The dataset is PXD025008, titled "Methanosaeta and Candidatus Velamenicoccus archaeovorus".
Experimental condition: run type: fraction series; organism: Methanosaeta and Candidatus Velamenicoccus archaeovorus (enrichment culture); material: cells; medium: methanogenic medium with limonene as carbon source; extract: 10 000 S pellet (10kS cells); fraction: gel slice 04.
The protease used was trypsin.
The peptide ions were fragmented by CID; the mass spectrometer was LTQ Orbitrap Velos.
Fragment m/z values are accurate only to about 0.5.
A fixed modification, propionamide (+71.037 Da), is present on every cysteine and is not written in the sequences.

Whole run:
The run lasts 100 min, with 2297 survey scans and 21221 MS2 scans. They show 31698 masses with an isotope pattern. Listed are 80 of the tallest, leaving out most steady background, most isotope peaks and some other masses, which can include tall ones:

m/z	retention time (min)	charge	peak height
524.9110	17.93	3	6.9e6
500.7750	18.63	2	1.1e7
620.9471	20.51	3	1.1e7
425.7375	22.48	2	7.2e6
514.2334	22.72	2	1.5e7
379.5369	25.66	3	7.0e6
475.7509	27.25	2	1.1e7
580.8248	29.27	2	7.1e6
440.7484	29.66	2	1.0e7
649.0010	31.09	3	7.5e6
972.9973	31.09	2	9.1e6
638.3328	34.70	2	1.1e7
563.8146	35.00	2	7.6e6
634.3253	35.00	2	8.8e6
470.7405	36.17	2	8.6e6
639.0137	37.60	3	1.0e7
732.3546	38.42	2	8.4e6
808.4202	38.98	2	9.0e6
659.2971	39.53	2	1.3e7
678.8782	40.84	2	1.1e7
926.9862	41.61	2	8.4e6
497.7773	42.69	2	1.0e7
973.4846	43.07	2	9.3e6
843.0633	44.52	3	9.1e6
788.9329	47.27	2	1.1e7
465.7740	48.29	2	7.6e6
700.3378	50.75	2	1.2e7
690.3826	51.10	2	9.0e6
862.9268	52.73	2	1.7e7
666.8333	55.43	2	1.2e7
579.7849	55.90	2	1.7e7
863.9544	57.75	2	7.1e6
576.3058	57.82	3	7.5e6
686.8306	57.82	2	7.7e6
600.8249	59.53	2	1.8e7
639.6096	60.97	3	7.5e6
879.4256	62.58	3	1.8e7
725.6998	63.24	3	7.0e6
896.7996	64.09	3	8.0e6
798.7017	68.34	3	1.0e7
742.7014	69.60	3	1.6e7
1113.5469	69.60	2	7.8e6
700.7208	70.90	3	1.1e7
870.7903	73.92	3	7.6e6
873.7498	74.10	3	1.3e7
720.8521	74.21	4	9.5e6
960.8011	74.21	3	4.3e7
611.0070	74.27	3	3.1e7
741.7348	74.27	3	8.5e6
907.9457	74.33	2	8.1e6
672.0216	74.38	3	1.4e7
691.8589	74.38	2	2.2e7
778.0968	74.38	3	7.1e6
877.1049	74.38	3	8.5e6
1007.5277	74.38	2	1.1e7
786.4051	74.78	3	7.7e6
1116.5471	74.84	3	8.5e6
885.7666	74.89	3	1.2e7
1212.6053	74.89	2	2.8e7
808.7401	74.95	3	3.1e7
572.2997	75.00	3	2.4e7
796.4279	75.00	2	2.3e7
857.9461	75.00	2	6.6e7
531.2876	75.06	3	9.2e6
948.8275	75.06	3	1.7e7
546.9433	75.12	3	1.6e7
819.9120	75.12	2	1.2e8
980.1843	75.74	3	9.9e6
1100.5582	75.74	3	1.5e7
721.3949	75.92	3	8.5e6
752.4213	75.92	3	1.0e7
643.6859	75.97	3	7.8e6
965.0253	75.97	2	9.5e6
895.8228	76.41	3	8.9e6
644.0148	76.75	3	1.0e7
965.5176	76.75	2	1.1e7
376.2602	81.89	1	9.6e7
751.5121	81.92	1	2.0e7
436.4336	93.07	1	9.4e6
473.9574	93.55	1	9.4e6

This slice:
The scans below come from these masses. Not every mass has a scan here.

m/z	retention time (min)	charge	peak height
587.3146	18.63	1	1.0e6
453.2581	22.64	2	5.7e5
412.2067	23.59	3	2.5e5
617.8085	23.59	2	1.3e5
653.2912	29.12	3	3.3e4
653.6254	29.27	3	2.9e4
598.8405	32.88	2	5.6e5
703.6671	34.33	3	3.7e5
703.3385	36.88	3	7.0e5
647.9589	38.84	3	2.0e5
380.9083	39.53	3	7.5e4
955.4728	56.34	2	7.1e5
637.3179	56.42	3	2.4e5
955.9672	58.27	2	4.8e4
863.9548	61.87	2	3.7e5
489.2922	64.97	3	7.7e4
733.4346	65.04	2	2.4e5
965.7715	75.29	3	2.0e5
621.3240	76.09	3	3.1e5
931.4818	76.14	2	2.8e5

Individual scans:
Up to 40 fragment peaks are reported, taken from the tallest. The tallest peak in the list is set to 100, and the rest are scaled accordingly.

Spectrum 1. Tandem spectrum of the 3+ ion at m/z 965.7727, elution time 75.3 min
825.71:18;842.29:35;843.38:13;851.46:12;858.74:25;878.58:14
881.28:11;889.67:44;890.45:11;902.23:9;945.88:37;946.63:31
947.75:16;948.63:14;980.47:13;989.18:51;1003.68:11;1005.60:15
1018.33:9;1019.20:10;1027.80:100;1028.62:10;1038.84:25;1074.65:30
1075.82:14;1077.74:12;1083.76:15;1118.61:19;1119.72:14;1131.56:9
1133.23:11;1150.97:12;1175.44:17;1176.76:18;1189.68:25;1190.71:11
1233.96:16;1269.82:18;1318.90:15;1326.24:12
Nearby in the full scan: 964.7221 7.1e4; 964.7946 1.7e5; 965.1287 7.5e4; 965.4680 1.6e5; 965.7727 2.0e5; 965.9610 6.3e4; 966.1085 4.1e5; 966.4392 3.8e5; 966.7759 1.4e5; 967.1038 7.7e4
Assignments: y8 878.58; y10 1074.65; y11 1189.68; y15^2+ 825.71; y16^2+ 889.67; y17^2+ 945.88; y18^2+ 1027.80; y20^2+ 1150.97; b8 1005.60; b9 1118.61; b19^2+ 1131.56; y10 iso1 1075.82; b9 iso1 1119.72; y11 iso1 1190.71
Peptide matches:
1. GEFFDFVYLQQNAFDPVDEATSAER | highly likely

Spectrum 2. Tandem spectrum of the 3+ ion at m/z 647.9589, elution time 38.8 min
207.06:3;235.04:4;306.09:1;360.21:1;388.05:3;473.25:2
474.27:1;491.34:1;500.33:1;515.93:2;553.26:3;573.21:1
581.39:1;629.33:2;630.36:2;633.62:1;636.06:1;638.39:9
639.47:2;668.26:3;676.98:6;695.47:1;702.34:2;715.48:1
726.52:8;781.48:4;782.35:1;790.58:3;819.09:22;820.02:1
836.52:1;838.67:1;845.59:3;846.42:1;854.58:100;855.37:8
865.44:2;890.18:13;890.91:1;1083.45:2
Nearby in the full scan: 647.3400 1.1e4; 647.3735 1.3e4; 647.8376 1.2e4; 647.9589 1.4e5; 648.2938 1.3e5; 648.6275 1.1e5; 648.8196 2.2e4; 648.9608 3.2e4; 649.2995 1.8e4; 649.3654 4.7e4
Assignments: y4 553.26; y5 668.26; y11^2+ 676.98; y12^2+ 726.52; y13^2+ 790.58; y14^2+ 819.09; y15^2+ 854.58; y16^2+ 890.18; b2 235.04; y15-H2O^2+ 845.59; a2 207.06
Peptide matches:
1. YAAGQVSTHDMLDYQDK | almost certain

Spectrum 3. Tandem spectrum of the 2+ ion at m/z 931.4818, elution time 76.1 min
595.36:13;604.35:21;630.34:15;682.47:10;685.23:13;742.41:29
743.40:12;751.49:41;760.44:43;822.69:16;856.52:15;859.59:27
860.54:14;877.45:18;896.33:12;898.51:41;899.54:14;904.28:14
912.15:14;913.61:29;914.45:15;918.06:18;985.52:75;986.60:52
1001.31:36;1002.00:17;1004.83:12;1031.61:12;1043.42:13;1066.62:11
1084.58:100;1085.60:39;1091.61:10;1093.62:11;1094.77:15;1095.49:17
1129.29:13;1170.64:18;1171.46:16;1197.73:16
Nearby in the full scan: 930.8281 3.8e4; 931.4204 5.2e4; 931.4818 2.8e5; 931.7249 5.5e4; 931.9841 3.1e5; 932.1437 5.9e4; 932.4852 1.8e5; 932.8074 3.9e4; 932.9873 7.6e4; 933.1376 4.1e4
Assignments: y6 604.35; y7 751.49; y8 898.51; y9 985.52; y10 1084.58; y11 1197.73; b8 877.45; y10-H2O 1066.62; b7-H2O 760.44; b10-H2O 1093.62; y8 iso1 899.54; y9 iso1 986.60; y10 iso1 1085.60
Peptide matches:
1. SIFESTIVSFFGDALTK | highly likely

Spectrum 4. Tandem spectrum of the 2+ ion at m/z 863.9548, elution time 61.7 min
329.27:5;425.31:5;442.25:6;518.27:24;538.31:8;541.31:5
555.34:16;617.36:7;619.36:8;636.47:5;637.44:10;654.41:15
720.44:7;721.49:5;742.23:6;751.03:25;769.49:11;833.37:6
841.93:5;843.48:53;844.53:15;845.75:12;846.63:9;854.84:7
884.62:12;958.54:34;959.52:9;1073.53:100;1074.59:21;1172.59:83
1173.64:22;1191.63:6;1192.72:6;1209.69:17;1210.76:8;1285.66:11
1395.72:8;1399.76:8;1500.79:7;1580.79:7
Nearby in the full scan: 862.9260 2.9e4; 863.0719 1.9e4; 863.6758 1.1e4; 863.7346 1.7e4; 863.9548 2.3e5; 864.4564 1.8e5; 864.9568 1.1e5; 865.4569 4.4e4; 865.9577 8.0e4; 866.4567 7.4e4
Assignments: y4 518.27; y5 617.36; y7 843.48; y8 958.54; y9 1073.53; y10 1172.59; y11 1285.66; y12 1399.76; y13 1500.79; y13^2+ 751.03; b4 442.25; b5 555.34; b6 654.41; b7 769.49; b8 884.62; b11 1209.69; b12 1395.72; b14 1580.79; b4-NH3 425.31; b5-NH3 538.31; b6-H2O 636.47; b6-NH3 637.44; b11-H2O 1191.63; b11-NH3 1192.72; precursor-H2O^2+ 854.84; y7 iso1 844.53; y8 iso1 959.52; y9 iso1 1074.59; y10 iso1 1173.64; b11 iso1 1210.76
Peptide matches:
1. LITNLVDDPEVWNAK | almost certain

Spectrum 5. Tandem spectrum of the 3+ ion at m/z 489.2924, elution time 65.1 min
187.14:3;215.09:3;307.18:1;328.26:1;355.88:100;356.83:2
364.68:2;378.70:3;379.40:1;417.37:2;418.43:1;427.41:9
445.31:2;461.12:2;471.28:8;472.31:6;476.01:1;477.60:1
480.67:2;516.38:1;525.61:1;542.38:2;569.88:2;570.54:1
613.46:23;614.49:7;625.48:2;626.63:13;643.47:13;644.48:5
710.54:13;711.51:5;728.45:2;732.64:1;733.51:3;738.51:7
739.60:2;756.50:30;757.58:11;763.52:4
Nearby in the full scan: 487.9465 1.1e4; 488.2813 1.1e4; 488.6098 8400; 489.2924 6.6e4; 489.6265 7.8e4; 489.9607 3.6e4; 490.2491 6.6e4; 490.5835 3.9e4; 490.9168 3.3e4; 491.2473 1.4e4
Assignments: y5 613.46; y6 710.54; y6^2+ 355.88; y11^2+ 626.63; b2 215.09; b6 643.47; b7 756.50; b8^2+ 427.41; b6-H2O 625.48; b7-H2O 738.51; a2 187.14; y5 iso1 614.49; b6 iso1 644.48; y6 iso1 711.51; b7-H2O iso1 739.60; b7 iso1 757.58
Peptide matches:
1. TLIISDIPPVLER | almost certain

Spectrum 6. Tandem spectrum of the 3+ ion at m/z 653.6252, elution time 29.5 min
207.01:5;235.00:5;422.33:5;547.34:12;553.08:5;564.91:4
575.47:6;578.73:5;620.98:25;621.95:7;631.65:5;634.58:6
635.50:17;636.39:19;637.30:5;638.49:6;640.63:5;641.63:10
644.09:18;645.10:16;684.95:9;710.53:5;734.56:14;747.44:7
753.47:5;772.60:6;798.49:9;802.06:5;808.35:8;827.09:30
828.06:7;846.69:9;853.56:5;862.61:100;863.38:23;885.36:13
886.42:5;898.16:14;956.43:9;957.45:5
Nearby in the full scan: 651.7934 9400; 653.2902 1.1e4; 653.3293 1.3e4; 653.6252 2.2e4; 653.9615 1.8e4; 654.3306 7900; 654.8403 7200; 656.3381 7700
Assignments: y4 553.08; y10^2+ 641.63; y11^2+ 684.95; y12^2+ 734.56; y13^2+ 798.49; y14^2+ 827.09; y15^2+ 862.61; y15^3+ 575.47; y16^2+ 898.16; b2 235.00; y15-H2O^2+ 853.56; a2 207.01
Peptide matches:
1. YAAGQVSTHDM(+15.99)LDYQDK via the M+1 peak | almost certain

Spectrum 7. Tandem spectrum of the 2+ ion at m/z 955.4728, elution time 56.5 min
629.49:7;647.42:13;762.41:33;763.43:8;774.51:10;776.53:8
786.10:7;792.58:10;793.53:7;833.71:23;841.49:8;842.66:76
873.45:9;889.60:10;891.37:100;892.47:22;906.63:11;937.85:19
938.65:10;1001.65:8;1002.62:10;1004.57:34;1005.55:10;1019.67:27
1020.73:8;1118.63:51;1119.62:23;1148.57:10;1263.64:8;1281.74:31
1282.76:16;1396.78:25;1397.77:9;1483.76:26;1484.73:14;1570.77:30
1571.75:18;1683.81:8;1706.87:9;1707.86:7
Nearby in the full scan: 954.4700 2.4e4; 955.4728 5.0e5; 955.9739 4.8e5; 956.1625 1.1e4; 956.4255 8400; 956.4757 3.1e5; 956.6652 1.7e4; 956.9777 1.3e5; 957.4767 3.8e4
Assignments: y6 647.42; y7 762.41; y8 891.37; y9 1004.57; y10 1118.63; y11 1281.74; y12 1396.78; y13 1483.76; y14 1570.77; y14^2+ 786.10; y15 1683.81; y15^2+ 842.66; b7 792.58; b8 906.63; b9 1019.67; b10 1148.57; b15 1706.87; y8-H2O 873.45; y15-H2O^2+ 833.71; b7-H2O 774.51; b8-NH3 889.60; b9-H2O 1001.65; b9-NH3 1002.62; b11 or y11-H2O 1263.64; y7 iso1 763.43; y8 iso1 892.47; y9 iso1 1005.55; b9 iso1 1020.73; y10 iso1 1119.62; y11 iso1 1282.76; y12 iso1 1397.77; y13 iso1 1484.73; y14 iso1 1571.75; b15 iso1 1707.86
Peptide matches:
1. LLLSSDYNIEDNDTLGK | almost certain

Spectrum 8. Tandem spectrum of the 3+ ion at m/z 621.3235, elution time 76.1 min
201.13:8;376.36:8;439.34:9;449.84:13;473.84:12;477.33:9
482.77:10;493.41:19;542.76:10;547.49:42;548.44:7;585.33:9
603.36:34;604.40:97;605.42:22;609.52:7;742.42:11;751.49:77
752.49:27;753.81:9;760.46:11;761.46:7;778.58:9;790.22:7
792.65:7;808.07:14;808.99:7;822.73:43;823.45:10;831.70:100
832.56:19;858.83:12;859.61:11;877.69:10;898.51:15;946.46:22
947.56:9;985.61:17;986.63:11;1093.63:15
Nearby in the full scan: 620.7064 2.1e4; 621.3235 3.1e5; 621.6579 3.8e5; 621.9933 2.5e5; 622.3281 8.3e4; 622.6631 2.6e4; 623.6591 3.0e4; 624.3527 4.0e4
Same neutral mass as scan 3, in a different charge state and at about the same time. Shared peaks include that scan's b8, y6, y7, y8 and y9.
Assignments: y5 547.49; y6 604.40; y7 751.49; y7^2+ 376.36; y8 898.51; y8^2+ 449.84; y9 985.61; y9^2+ 493.41; y10^2+ 542.76; y15^2+ 831.70; b2 201.13; b4 477.33; b7 778.58; b8 877.69; b8^2+ 439.34; b9^2+ 482.77; b15^2+ 808.07; b16^2+ 858.83; y15-H2O^2+ 822.73; b7-H2O 760.46; b9-H2O^2+ 473.84; b10-H2O 1093.63; b14-H2O^2+ 742.42; y5 iso1 548.44; y6 iso1 605.42; y7 iso1 752.49; y9 iso1 986.63
Peptide matches:
1. SIFESTIVSFFGDALTK | almost certain

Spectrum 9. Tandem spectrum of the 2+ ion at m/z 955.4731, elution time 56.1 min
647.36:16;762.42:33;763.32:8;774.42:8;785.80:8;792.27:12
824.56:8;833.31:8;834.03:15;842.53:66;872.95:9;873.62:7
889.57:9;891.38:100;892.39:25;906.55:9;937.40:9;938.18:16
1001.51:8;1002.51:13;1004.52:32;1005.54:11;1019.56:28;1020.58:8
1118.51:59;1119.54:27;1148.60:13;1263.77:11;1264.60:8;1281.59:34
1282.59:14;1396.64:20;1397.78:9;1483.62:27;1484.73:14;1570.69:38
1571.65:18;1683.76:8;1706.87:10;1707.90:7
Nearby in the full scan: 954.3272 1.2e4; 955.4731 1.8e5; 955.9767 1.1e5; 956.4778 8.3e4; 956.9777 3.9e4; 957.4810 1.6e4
Same precursor as scan 7 and at about the same time. The peaks in common include that scan's y10, y11, y12, y13, y14, y14^2+, y15 and y15^2+.
Assignments: y6 647.36; y7 762.42; y8 891.38; y9 1004.52; y10 1118.51; y11 1281.59; y12 1396.64; y13 1483.62; y14 1570.69; y14^2+ 785.80; y15 1683.76; y15^2+ 842.53; b8 906.55; b9 1019.56; b10 1148.60; b11 1263.77; b15 1706.87; b7-H2O 774.42; b9-H2O 1001.51; b9-NH3 1002.51; y7 iso1 763.32; y8 iso1 892.39; y9 iso1 1005.54; b9 iso1 1020.58; y10 iso1 1119.54; y11 iso1 1282.59; y12 iso1 1397.78; y13 iso1 1484.73; y14 iso1 1571.65; b15 iso1 1707.90
Peptide matches:
1. LLLSSDYNIEDNDTLGK | almost certain

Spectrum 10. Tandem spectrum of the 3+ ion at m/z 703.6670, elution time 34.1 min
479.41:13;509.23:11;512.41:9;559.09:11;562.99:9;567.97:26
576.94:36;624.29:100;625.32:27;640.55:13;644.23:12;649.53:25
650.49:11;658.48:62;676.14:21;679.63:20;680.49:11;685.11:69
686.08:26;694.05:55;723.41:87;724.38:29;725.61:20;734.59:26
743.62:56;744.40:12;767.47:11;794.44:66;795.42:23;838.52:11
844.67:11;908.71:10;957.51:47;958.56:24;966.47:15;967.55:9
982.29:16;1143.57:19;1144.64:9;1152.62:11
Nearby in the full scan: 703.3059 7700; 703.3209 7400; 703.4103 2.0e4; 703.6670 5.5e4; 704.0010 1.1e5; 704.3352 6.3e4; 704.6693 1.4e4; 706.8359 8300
Assignments: y4 509.23; y5 624.29; y6 723.41; y7 794.44; y8 957.51; y8^2+ 479.41; y10 1143.57; b7 767.47; b8 838.52; b9 966.47; b10^2+ 512.41; b11 1152.62; b11^2+ 576.94; b12^2+ 658.48; b13^2+ 694.05; b14^2+ 743.62; b16^2+ 844.67; b17^2+ 908.71; b18^2+ 982.29; b11-H2O^2+ 567.97; b12-H2O^2+ 649.53; b14-H2O^2+ 734.59; y5 iso1 625.32; y6 iso1 724.38; y7 iso1 795.42; y8 iso1 958.56; b9 iso1 967.55; y10 iso1 1144.64
Peptide matches:
1. TTHQGLEAQGEYAVN(+0.98)SQFK | highly likely
2. TTHQGLEAQGEYAVNSQ(+0.98)FK | less likely
The peaks do not settle the modification site.

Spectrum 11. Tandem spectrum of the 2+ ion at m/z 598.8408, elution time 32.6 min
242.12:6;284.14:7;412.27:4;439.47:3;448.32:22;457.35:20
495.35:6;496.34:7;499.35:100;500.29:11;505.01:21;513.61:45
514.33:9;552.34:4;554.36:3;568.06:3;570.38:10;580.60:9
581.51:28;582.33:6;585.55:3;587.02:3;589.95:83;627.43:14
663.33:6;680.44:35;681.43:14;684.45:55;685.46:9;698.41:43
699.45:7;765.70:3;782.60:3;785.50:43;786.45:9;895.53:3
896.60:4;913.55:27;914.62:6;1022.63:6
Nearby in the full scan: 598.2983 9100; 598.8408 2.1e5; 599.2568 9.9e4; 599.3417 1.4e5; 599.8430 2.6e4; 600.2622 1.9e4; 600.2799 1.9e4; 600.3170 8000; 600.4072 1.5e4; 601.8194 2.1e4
Assignments: y4 499.35; y5 627.43; y6 684.45; y8 913.55; y8^2+ 457.35; b3 284.14; b6 570.38; b7 698.41; b10 1022.63; y8-H2O 895.53; y8-NH3 896.60; y8-H2O^2+ 448.32; b5-H2O 495.35; b5-NH3 496.34; b6-H2O 552.34; b7-H2O 680.44; precursor-H2O^2+ 589.95; y4 iso1 500.29; y6 iso1 685.46; b7 iso1 699.45; y8 iso1 914.62
Peptide matches:
1. DAPTKGKNPLR | highly likely

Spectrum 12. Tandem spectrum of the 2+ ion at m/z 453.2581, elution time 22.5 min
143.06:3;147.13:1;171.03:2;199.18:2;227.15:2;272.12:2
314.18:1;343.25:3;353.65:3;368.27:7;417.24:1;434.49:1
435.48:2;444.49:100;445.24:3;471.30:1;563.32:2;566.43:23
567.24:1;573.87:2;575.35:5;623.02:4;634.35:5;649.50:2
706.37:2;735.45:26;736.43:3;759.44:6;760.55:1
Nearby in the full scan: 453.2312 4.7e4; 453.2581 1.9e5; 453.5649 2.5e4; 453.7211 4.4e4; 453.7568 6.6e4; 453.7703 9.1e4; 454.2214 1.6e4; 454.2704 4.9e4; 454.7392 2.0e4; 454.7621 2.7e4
Assignments: y1 147.13; y3 343.25; y5 634.35; y6 735.45; y6^2+ 368.27; b2 171.03; b5 563.32; b7 759.44; b4-H2O 417.24; a2 143.06; precursor-H2O^2+ 444.49; y6 iso1 736.43; b7 iso1 760.55
Peptide matches:
1. GITYQPVK | almost certain

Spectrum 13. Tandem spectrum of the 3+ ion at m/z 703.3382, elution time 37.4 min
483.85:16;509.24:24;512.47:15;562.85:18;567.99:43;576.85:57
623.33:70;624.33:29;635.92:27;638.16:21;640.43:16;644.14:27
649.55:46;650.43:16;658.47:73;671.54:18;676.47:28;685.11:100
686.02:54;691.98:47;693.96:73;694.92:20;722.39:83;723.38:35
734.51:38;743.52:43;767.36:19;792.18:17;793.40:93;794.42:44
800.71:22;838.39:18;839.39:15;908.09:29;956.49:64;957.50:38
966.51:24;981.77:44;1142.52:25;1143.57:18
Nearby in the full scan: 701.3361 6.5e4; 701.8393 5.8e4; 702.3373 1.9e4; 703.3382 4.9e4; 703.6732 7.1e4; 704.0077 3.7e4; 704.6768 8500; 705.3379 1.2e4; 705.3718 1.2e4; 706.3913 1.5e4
Relative to scan 10, the neutral mass is about 0.99 Da lighter. The peaks in common include that scan's b8, b9, b10^2+, b11^2+, b12^2+, b13^2+, b14^2+ and y4.
Assignments: y4 509.24; y5 623.33; y6 722.39; y7 793.40; y8 956.49; y10 1142.52; y11^2+ 635.92; y12^2+ 671.54; b7 767.36; b8 838.39; b9 966.51; b9^2+ 483.85; b10^2+ 512.47; b11^2+ 576.85; b12^2+ 658.47; b13^2+ 693.96; b14^2+ 743.52; b15^2+ 800.71; b17^2+ 908.09; b18^2+ 981.77; y10-H2O^2+ 562.85; b14-H2O^2+ 734.51; y5 iso1 624.33; y6 iso1 723.38; y7 iso1 794.42; y8 iso1 957.50; y10 iso1 1143.57
Peptide matches:
1. TTHQGLEAQGEYAVNSQFK | almost certain

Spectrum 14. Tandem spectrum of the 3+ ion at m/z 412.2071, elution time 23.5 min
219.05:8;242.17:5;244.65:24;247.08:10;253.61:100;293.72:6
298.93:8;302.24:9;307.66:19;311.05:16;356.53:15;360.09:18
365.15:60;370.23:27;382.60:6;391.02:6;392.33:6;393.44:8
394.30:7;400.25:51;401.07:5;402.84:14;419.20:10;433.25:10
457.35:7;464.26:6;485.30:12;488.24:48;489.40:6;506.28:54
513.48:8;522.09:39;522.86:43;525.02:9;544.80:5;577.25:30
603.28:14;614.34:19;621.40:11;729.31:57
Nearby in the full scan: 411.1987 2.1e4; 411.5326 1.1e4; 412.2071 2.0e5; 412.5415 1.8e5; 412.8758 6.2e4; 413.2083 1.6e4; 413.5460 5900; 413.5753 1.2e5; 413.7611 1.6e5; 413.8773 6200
Assignments: y4 506.28; y4^2+ 253.61; y5 621.40; y5^2+ 311.05; y7^2+ 433.25; b2 242.17; b3 370.23; b4 485.30; b5 614.34; b5^2+ 307.66; b6 729.31; b6^2+ 365.15; y5-H2O 603.28; y5-H2O^2+ 302.24; y9-H2O^2+ 544.80; y4-H2O or y8-H2O^2+ 488.24
Peptide matches:
1. KLQDEDPSFR | almost certain

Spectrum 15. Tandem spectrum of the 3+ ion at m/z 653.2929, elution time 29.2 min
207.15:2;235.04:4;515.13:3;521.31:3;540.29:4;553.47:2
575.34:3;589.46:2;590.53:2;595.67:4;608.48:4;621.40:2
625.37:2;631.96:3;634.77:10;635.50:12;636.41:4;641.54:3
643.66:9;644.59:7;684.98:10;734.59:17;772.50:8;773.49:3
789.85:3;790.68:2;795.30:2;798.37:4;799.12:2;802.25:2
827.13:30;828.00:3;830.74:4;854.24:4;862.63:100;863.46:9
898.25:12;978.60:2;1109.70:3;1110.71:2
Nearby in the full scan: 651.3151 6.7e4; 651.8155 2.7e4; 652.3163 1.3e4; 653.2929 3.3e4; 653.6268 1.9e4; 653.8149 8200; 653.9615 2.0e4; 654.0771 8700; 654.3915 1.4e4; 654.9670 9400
Compared with scan 2, this peptide measures about 16.00 Da heavier. The peaks in common include scan 2's b2. Shifted by that mass, divided by the ion's charge: that scan's y11^2+ to 684.98, y12^2+ to 734.59, y13^2+ to 798.37, y14^2+ to 827.13, y15^2+ to 862.63.
Assignments: y10^2+ 641.54; y11^2+ 684.98; y12^2+ 734.59; y13^2+ 798.37; y14^2+ 827.13; y15^2+ 862.63; y16^2+ 898.25; b2 235.04; a2 207.15
Peptide matches:
1. YAAGQVSTHDM(+15.99)LDYQDK | almost certain

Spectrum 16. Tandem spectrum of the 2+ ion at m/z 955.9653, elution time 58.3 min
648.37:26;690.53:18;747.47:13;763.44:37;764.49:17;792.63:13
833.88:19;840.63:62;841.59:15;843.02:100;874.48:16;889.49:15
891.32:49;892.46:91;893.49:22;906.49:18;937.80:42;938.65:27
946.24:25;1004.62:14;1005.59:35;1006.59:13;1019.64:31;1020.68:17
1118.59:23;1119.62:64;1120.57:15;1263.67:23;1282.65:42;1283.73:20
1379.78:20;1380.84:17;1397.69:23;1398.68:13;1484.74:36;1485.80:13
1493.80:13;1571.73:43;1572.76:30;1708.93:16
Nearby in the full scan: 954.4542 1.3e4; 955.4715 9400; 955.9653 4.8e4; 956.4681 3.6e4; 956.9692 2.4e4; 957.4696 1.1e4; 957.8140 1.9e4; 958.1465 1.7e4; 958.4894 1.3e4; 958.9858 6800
Relative to scan 9, the neutral mass is about 0.98 Da heavier. Recurring here: that scan's b8, b9, b11 and y15^2+.
Assignments: y6 648.37; y7 763.44; y8 892.46; y9 1005.59; y10 1119.62; y11 1282.65; y12 1397.69; y13 1484.74; y14 1571.73; y15^2+ 843.02; b7 792.63; b8 906.49; b9 1019.64; b11 1263.67; b13 1493.80; y8-H2O 874.48; y12-H2O^2+ 690.53; b8-NH3 889.49; y8 iso1 893.49; y9 iso1 1006.59; b9 iso1 1020.68; y10 iso1 1120.57; y11 iso1 1283.73; y12 iso1 1398.68; y13 iso1 1485.80; y14 iso1 1572.76
Peptide matches:
1. LLLSSDYNIEDN(+0.98)DTLGK | highly likely

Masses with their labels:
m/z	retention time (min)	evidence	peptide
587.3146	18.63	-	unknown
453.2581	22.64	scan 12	GITYQPVK
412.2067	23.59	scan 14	KLQDEDPSFR
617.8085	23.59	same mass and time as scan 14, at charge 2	KLQDEDPSFR
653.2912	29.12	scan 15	YAAGQVSTHDM(+15.99)LDYQDK
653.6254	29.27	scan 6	YAAGQVSTHDM(+15.99)LDYQDK via the M+1 peak
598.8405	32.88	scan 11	DAPTKGKNPLR
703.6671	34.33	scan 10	TTHQGLEAQGEYAVN(+0.98)SQFK (site uncertain)
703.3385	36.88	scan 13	TTHQGLEAQGEYAVNSQFK
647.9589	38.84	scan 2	YAAGQVSTHDMLDYQDK
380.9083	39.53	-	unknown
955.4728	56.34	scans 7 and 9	LLLSSDYNIEDNDTLGK
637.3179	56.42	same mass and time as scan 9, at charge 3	LLLSSDYNIEDNDTLGK
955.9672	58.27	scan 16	LLLSSDYNIEDN(+0.98)DTLGK
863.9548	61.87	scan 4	LITNLVDDPEVWNAK
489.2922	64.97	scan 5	TLIISDIPPVLER
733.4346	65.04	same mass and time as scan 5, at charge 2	TLIISDIPPVLER
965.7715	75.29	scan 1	GEFFDFVYLQQNAFDPVDEATSAER
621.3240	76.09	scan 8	SIFESTIVSFFGDALTK
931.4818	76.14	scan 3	SIFESTIVSFFGDALTK